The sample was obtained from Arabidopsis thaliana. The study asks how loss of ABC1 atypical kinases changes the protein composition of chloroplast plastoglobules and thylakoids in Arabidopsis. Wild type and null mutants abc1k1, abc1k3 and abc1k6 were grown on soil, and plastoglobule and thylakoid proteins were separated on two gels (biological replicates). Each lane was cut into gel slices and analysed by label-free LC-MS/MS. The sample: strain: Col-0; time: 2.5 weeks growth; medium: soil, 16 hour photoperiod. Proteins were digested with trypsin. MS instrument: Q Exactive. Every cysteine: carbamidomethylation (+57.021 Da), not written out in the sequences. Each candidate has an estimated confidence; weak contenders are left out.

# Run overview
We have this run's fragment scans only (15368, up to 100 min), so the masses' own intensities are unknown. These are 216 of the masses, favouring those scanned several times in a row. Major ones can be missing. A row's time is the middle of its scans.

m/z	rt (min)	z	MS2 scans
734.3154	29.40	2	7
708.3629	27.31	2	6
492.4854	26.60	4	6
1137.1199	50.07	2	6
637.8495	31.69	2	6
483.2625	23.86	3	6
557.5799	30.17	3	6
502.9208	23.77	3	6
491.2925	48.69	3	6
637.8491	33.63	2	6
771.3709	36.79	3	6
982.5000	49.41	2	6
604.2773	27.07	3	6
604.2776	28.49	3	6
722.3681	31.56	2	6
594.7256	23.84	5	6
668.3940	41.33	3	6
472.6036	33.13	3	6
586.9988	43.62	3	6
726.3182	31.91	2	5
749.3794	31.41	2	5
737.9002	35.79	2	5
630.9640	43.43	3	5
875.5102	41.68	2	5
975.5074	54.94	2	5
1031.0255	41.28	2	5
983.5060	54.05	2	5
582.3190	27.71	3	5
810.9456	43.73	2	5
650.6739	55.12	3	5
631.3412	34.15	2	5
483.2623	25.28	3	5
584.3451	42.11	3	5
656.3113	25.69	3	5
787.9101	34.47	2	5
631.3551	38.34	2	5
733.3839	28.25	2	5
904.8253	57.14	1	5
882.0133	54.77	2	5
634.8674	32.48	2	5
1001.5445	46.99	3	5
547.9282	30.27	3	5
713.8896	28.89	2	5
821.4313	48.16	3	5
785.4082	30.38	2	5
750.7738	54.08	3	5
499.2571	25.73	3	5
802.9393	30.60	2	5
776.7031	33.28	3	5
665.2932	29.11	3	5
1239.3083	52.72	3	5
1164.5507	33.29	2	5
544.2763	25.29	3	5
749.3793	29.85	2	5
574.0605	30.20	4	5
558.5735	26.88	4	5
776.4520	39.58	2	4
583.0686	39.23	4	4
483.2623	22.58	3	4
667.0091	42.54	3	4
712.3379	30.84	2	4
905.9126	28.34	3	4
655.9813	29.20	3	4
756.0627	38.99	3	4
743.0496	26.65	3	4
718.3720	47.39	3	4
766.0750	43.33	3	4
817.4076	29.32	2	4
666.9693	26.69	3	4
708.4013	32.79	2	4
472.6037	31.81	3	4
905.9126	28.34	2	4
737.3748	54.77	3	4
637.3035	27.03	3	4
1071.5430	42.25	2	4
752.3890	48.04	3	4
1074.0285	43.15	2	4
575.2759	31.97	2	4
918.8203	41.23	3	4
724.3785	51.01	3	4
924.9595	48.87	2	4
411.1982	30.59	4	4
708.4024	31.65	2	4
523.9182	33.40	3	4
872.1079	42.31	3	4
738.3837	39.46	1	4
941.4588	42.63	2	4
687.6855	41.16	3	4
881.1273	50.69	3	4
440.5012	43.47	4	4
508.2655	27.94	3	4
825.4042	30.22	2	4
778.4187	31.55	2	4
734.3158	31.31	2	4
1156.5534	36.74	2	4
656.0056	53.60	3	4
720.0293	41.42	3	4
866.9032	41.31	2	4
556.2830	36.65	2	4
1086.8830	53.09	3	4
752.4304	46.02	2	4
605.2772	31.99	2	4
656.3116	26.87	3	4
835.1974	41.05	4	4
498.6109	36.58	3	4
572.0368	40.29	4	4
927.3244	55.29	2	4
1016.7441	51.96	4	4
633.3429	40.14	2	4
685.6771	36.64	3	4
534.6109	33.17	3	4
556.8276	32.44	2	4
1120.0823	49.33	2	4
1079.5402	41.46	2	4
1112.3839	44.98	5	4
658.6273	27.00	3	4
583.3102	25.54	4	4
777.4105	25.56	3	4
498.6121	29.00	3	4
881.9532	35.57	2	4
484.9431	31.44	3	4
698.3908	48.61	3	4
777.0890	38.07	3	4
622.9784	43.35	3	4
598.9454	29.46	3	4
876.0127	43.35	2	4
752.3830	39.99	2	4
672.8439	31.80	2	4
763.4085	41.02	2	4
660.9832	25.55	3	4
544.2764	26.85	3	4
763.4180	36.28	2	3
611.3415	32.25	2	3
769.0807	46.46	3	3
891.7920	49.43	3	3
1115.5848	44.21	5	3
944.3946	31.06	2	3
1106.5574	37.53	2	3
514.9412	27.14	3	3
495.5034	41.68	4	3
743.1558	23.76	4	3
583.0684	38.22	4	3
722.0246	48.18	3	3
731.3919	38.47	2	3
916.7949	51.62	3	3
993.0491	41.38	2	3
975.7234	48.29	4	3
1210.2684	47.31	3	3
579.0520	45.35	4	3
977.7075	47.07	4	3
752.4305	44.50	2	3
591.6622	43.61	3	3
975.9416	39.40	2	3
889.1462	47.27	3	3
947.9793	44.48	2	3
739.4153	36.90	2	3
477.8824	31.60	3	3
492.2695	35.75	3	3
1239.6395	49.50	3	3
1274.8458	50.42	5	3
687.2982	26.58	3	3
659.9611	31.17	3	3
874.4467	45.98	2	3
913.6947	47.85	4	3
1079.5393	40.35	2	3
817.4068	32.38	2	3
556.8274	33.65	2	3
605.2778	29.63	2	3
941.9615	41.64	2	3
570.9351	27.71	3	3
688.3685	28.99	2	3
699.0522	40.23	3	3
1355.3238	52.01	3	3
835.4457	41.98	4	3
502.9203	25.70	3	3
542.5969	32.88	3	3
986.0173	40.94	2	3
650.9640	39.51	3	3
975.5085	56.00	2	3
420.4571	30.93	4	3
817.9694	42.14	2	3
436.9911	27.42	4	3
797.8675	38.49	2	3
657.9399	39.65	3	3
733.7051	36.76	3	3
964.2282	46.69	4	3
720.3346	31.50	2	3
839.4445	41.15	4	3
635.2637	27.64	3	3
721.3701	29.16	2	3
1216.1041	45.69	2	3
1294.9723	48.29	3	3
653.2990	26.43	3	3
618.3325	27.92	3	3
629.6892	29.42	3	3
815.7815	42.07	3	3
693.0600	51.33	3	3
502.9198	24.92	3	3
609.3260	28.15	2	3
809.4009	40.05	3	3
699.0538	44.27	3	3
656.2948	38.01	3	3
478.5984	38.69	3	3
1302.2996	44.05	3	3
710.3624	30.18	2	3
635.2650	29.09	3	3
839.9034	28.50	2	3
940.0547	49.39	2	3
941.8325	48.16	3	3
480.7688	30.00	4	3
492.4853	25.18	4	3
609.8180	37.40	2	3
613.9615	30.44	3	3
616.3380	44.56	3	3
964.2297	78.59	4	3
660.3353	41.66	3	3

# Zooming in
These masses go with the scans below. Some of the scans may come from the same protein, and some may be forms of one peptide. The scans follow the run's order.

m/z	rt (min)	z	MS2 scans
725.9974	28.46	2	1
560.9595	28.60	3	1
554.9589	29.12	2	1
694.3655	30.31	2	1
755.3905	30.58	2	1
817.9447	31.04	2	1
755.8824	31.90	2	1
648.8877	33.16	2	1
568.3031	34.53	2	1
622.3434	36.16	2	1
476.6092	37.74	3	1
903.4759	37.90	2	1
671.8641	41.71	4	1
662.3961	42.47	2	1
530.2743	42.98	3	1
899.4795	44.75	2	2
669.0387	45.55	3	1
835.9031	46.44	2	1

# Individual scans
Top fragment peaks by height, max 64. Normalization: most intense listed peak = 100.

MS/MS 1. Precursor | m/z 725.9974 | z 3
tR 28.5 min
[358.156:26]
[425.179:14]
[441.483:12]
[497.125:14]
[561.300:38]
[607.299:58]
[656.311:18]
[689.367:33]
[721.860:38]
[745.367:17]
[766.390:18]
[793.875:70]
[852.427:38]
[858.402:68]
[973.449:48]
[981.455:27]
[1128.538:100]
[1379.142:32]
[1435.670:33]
Peak annotations: 561.30 y5; 689.37 y6 +Q; 852.43 y7 +Y; 981.46 y8 +E; 1128.54 y9 +F; 721.86 y12++ +GEK; 793.88 y14++ +GS; 858.40 y15++ +E; 973.45 y17++ +TE
Likeliest peptide: ETTEEGSGEKFEYQAEVSR
Chance of being right: 0.99
Runners-up: -

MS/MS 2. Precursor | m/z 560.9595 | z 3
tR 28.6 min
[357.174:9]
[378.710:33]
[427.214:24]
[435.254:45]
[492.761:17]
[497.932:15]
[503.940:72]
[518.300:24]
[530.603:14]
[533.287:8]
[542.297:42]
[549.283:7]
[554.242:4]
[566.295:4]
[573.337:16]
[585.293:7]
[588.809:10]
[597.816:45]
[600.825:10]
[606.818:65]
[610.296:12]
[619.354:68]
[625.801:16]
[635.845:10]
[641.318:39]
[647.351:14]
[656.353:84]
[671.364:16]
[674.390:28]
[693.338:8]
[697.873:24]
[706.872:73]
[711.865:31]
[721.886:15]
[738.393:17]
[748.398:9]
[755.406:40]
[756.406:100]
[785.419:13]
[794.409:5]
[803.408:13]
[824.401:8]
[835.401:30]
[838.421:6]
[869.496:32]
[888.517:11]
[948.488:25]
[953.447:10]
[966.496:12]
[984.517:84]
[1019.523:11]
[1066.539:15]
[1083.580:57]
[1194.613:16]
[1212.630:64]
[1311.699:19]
Peak annotations: 518.30 y5; 619.35 y6 +T; 756.41 y7 +H; 378.71 y7++; 869.50 y8 +I; 435.25 y8++; 984.52 y9 +D; 492.76 y9++; 1083.58 y10 +V; 542.30 y10++; 1212.63 y11 +E; 606.82 y11++; 1311.70 y12 +V; 656.35 y12++; 706.87 y13++ +T; 755.41 y14++ +P; 503.94 y14+++; 625.80 b12++; 738.39 y7-H2O; 966.50 y9-H2O; 533.29 y10-H2O++; 1194.61 y11-H2O; 597.82 y11-H2O++; 647.35 y12-H2O++; 697.87 y13-H2O++; 803.41 y15-H2O++; 641.32 internal-PTVEVD
Likeliest peptide: GNPTVEVDIHTSNGIK
Chance of being right: 0.99
Runners-up: -

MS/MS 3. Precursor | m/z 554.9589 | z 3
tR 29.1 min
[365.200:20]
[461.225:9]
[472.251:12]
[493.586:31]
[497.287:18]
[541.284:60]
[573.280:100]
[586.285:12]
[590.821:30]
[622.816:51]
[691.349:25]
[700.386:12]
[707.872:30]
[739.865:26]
Peak annotations: 365.20 y6++; 573.28 y10++; 622.82 y11++ +V; 691.35 y12++ +H; 739.87 y13++ +P; 493.59 y13+++; 541.28 y10-CH4SO++; 707.87 y13-CH4SO++
Likeliest peptide: AIPHVPGFDGRPM[+15.9949]PR
Chance of being right: 0.90
Runners-up: -

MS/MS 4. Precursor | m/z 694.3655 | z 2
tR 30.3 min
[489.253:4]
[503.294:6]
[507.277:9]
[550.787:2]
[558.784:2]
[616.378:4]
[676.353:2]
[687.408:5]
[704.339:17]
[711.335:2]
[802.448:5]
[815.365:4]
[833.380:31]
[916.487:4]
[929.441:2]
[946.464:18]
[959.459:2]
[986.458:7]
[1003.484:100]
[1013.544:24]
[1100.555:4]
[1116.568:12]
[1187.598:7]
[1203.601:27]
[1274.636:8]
Peak annotations: 503.29 y4; 616.38 y5 +L; 687.41 y6 +A; 802.45 y7 +D; 916.49 y8 +N; 1013.54 y9 +P; 507.28 y9++; 1100.56 y10 +S; 550.79 y10++; 1187.60 y11 +S; 1274.64 y12 +S
Likeliest peptide: LSSSPNDALTLNR
Chance of being right: 0.99
Runners-up: -

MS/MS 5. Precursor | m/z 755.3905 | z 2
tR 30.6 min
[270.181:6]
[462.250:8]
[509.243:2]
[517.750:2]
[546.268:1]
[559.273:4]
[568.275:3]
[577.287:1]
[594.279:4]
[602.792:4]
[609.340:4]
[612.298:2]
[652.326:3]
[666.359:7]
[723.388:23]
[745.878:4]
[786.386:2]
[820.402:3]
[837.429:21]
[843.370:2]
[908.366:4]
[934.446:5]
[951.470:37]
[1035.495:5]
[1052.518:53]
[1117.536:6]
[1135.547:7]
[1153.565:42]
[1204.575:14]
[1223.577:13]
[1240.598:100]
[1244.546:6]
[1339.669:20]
Peak annotations: 609.34 y5; 666.36 y6 +G; 723.39 y7 +G; 837.43 y8 +N; 951.47 y9 +N; 1052.52 y10 +T; 1153.57 y11 +T; 577.29 y11++; 1240.60 y12 +S; 1339.67 y13 +V; 270.18 b3 +GIV; 820.40 y8-NH3; 934.45 y9-NH3; 1035.50 y10-NH3; 1135.55 y11-H2O; 568.28 y11-H2O++; 1223.58 y12-NH3
Likeliest peptide: GIVSTTNNGGFTSVR
Chance of being right: 0.99
Runners-up: -

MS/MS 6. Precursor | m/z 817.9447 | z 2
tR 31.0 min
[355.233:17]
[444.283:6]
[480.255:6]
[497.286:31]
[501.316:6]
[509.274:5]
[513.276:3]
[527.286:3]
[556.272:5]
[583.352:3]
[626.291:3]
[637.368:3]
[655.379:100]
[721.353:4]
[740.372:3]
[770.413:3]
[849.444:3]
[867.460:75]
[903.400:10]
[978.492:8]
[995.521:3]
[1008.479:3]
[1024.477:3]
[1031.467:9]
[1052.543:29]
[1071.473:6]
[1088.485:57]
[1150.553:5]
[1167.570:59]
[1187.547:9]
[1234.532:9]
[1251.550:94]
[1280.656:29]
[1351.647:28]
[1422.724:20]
Peak annotations: 444.28 y4; 655.38 y7 +PGG; 770.41 y8 +D; 867.46 y9 +P; 995.52 y10 +Q; 1052.54 y11 +G; 1167.57 y12 +D; 1280.66 y13 +I; 1422.72 y15 +AA; 355.23 b4; 583.35 b6 +ID; 637.37 y7-H2O; 849.44 y9-H2O; 978.49 y10-NH3; 1150.55 y12-NH3; 509.27 internal-PGGPTV
Likeliest peptide: LVAAIDGQPDPGGPTVK
Chance of being right: 0.99
Runners-up: -

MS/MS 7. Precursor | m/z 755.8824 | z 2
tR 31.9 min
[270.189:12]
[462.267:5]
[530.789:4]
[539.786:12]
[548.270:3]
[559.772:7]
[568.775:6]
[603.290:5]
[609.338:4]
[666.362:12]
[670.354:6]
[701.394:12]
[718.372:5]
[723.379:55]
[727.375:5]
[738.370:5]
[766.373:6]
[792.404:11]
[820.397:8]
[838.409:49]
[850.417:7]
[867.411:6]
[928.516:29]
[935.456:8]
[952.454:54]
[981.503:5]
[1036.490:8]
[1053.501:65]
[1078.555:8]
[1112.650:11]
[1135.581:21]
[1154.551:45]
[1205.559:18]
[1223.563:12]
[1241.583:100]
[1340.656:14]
Compared with scan 5, this peptide measures about 0.98 Da heavier. Recurring here: that scan's y5, y6 and y7. Shifted by that mass: that scan's y8 to 838.41, y9 to 952.45, y10 to 1053.50, y11 to 1154.55, y12 to 1241.58.
Peak annotations: 462.27 y4; 609.34 y5 +F; 666.36 y6 +G; 723.38 y7 +G; 838.41 y8 +N[+0.9840]; 952.45 y9 +N; 1053.50 y10 +T; 1154.55 y11 +T; 1241.58 y12 +S; 1340.66 y13 +V; 727.38 y14++ +I; 820.40 y8-H2O; 568.78 y11-H2O++; 1223.56 y12-H2O; 718.37 y14-H2O++
Likeliest peptide: GIVSTTNN[+0.9840]GGFTSVR
Chance of being right: 0.99
Runners-up: -

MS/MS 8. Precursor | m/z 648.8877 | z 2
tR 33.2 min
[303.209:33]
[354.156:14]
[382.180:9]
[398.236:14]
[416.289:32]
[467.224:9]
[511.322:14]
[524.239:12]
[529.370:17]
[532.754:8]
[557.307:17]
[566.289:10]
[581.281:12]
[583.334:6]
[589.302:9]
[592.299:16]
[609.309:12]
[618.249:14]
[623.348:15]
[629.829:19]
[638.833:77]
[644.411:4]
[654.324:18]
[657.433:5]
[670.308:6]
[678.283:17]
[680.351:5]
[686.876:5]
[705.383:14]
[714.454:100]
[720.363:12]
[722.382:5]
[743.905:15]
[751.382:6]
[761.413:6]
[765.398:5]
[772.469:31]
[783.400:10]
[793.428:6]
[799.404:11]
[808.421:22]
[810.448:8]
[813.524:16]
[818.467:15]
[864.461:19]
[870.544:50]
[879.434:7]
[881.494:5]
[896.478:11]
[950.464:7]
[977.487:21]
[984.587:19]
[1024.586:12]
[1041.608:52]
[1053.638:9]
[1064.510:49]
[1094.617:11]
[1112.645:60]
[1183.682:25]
Peak annotations: 416.29 y4; 529.37 y5 +I; 657.43 y6 +Q; 714.45 y7 +G; 813.52 y8 +V; 870.54 y9 +G; 984.59 y10 +N; 1041.61 y11 +G; 1112.65 y12 +A; 1183.68 y13 +A; 881.49 b10; 1024.59 y11-NH3; 467.22 b6-NH3; 751.38 b9-NH3; 864.46 b10-NH3
Likeliest peptide: IAAGNGVGQILVGK
Chance of being right: 0.99
Runners-up: -

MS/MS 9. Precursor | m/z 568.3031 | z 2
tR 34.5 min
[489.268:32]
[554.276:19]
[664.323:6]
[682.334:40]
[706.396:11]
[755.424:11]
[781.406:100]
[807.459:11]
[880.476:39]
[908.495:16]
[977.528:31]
Peak annotations: 554.28 y4; 682.33 y5 +Q; 781.41 y6 +V; 880.48 y7 +V; 977.53 y8 +P; 489.27 y8++; 664.32 y5-H2O
Likeliest peptide: ASPVVQFMTR
Chance of being right: 0.99
Runners-up: -

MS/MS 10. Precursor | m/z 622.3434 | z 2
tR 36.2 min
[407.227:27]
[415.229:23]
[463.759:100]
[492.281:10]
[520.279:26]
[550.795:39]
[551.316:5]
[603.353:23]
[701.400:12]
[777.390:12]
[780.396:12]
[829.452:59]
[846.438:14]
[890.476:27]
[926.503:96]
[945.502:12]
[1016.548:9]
Peak annotations: 407.23 y3 +PYK; 603.35 y5 +PV; 829.45 y7 +PE; 926.50 y8 +P; 463.76 y8++; 415.23 b4; 520.28 internal-PPEPV
Likeliest peptide: GLFPPEPVPYK
Chance of being right: 0.90
Runners-up: -

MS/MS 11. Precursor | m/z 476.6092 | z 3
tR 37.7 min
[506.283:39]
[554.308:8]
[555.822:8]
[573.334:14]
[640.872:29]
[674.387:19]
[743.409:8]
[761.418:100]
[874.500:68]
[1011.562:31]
Peak annotations: 573.33 y5; 674.39 y6 +T; 761.42 y7 +S; 874.50 y8 +I; 1011.56 y9 +H; 506.28 y9++; 555.82 y10++ +V; 640.87 y12++ +GL; 554.31 b5; 743.41 y7-H2O
Likeliest peptide: FGLVHISTGDLLR
Chance of being right: 0.99
Runners-up: -

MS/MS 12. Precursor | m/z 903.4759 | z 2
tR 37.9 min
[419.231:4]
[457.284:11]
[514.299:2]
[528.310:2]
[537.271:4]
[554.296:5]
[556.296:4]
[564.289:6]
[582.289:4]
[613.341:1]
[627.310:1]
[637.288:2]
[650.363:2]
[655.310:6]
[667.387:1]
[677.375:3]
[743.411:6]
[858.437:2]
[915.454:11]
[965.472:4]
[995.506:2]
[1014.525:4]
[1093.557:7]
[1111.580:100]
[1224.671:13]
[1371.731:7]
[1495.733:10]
Peak annotations: 457.28 y4; 528.31 y5 +A; 743.41 y7 +TN; 858.44 y8 +D; 915.45 y9 +G; 1014.53 y10 +V; 1111.58 y11 +P; 556.30 y11++; 1224.67 y12 +L; 1371.73 y13 +F; 582.29 b5; 1093.56 y11-H2O; 564.29 b5-H2O; 677.38 b6-H2O; 419.23 internal-GTFL
Likeliest peptide: LYGTFLPVGDTNAPNVK
Chance of being right: 0.99
Runners-up: -

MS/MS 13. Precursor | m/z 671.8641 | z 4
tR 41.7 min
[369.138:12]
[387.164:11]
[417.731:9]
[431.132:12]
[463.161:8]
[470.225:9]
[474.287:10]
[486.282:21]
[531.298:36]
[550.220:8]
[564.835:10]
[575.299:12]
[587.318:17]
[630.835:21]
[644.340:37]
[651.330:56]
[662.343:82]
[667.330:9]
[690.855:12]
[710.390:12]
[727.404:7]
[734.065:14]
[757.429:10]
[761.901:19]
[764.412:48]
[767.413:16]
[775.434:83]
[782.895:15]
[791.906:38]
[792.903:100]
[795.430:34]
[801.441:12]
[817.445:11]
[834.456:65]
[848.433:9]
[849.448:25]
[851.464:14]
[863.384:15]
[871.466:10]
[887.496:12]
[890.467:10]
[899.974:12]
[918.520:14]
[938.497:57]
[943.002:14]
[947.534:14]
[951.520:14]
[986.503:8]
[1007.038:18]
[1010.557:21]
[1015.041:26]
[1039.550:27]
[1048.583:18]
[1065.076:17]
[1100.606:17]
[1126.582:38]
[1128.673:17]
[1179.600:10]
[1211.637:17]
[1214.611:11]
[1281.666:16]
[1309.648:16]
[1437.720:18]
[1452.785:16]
Peak annotations: 834.46 y7; 417.73 y7++; 947.53 y8 +I; 1048.58 y9 +T; 1211.64 y10 +Y; 1452.79 y13 +GLA; 795.43 y14++ +H; 887.50 y16++ +AI; 951.52 y17++ +Q; 1065.08 y19++ +VQ; 710.39 y19+++; 1100.61 y20++ +A; 734.07 y20+++; 801.44 y22+++ +TT; 943.00 y17-NH3++; 1007.04 y18-NH3++; 1214.61 b12-H2O
Likeliest peptide: NPATTAVQQAIHGLAYTIYGKPDVR
Chance of being right: 0.90
Runners-up: -

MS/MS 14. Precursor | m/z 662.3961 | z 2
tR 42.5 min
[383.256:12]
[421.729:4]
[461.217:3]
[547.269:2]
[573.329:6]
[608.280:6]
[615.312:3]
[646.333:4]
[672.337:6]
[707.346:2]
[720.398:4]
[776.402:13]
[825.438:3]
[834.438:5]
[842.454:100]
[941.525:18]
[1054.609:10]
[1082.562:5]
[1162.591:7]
Peak annotations: 547.27 y4; 646.33 y5 +V; 842.45 y7 +PV; 421.73 y7++; 941.53 y8 +V; 1054.61 y9 +L; 825.44 y7-NH3
Likeliest peptide: GVLLVPVVWGER
Chance of being right: 0.90
Runners-up: -
Likely co-fragmented peptide: EITFNFPTIDK, 2+, precursor 662.85. Ions: 573.33 y5; 720.40 y6; 834.44 y7; 1082.56 y9

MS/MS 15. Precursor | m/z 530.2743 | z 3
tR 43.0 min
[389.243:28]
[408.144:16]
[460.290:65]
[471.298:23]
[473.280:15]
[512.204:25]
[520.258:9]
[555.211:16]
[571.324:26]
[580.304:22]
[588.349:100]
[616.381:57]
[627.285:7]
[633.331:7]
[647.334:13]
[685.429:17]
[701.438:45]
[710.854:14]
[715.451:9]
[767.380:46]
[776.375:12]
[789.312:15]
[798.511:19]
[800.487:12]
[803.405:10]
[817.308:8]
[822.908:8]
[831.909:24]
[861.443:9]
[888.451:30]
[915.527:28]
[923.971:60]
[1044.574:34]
Peak annotations: 460.29 y4; 588.35 y5 +Q; 701.44 y6 +L; 915.53 y8 +DV; 1044.57 y9 +E; 789.31 b6; 571.32 y5-NH3; 408.14 internal-YED; 555.21 internal-FYED
Likeliest peptide: AYFYEDVLQATIR
Chance of being right: 0.99
Runners-up: -

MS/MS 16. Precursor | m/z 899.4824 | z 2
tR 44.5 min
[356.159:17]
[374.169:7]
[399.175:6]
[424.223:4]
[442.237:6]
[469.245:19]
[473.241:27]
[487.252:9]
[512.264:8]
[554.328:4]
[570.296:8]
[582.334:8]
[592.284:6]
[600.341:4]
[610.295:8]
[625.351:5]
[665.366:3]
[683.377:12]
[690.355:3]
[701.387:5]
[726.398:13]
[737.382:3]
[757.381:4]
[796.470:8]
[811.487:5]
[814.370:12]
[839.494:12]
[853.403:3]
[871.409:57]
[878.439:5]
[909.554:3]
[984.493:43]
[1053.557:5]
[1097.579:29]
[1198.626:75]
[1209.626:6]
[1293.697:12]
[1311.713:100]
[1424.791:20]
Peak annotations: 1198.63 y10; 1311.71 y11 +I; 1424.79 y12 +L; 374.17 b3 +[+42.0106]-SIM; 487.25 b4 +L; 600.34 b5 +I; 1293.70 y11-H2O; 356.16 b3-H2O; 469.25 b4-H2O; 582.33 b5-H2O
Likeliest peptide: [+42.0106]-SIMLIGNKCDLAHKR
Chance of being right: 0.60
Runners-up: -

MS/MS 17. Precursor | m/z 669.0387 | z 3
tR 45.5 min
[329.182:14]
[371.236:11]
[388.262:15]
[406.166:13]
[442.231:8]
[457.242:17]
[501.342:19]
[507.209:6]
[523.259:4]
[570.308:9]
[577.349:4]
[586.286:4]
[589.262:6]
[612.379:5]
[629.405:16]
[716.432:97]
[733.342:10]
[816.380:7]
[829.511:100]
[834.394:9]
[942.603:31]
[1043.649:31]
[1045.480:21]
Peak annotations: 388.26 y3 +QLK; 501.34 y4 +I; 629.41 y5 +Q; 716.43 y6 +S; 829.51 y7 +L; 942.60 y8 +L; 1043.65 y9 +T; 733.34 b6; 834.39 b7 +T; 371.24 y3-NH3; 612.38 y5-NH3; 577.35 y10-H2O++; 457.24 b4-H2O; 586.29 b5-H2O; 816.38 b7-H2O; 1045.48 b9-H2O; 329.18 internal-LSQ; 406.17 internal-FEE; 507.21 internal-FEET
Likeliest peptide: EVVFEETQTLLSQIQLK
Chance of being right: 0.99
Runners-up: -

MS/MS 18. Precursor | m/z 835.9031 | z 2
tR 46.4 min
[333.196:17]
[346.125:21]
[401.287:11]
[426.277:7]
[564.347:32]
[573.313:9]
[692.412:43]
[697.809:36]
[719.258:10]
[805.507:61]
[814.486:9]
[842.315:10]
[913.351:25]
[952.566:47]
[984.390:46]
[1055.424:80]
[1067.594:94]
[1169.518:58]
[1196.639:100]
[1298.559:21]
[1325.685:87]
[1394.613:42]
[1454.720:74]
Peak annotations: 401.29 y3 +LLR; 564.35 y4 +Y; 692.41 y5 +Q; 805.51 y6 +L; 952.57 y7 +F; 1067.59 y8 +D; 1196.64 y9 +E; 1325.69 y10 +E; 1454.72 y11 +E; 346.13 b3 +SEE
Likeliest peptide: SEEEEDFLQYLLR
Chance of being right: 0.99
Runners-up: -

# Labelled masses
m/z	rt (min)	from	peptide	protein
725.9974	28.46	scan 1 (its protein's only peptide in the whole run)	ETTEEGSGEKFEYQAEVSR	HSP90-5 (rests on one peptide)
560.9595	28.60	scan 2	GNPTVEVDIHTSNGIK	ENO2
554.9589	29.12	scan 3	AIPHVPGFDGRPM[+15.9949]PR	TIC56
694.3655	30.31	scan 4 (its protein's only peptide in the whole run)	LSSSPNDALTLNR	F15H11.2 (rests on one peptide)
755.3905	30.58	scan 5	GIVSTTNNGGFTSVR	NAD(P)-binding Rossmann-fold superfamily protein (F4JRN8)
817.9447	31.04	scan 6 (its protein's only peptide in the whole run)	LVAAIDGQPDPGGPTVK	At1g54780 (rests on one peptide)
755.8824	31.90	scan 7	GIVSTTNN[+0.9840]GGFTSVR	NAD(P)-binding Rossmann-fold superfamily protein (F4JRN8)
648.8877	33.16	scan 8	IAAGNGVGQILVGK	PGMP
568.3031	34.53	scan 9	ASPVVQFMTR	TIC56
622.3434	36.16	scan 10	GLFPPEPVPYK	ZDS1
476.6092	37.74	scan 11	FGLVHISTGDLLR	At5g35170
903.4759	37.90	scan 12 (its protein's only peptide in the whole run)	LYGTFLPVGDTNAPNVK	CCS1 (rests on one peptide)
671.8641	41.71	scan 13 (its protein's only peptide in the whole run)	NPATTAVQQAIHGLAYTIYGKPDVR	RNC1 (rests on one peptide)
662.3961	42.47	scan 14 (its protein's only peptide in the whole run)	GVLLVPVVWGER	LPA1 (rests on one peptide)
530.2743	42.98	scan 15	AYFYEDVLQATIR	At5g35170
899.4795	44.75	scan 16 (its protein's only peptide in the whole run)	[+42.0106]-SIMLIGNKCDLAHKR (uncertain)	RABB1B, if the peptide is right (rests on one peptide)
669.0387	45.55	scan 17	EVVFEETQTLLSQIQLK	At5g35170
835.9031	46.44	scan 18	SEEEEDFLQYLLR	CYP706A1

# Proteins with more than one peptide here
- Scans 3 and 9: 2 peptides of Protein TIC 56, chloroplastic (TIC56, Q7Y1W1). These scans cover residues 123-132 and 162-176 of its 527 residues.
- Scans 11, 15 and 17: 3 peptides of Adenylate kinase 5, chloroplastic (At5g35170, Q8VYL1). These scans cover residues 103-115, 272-288 and 321-333 of its 588 residues.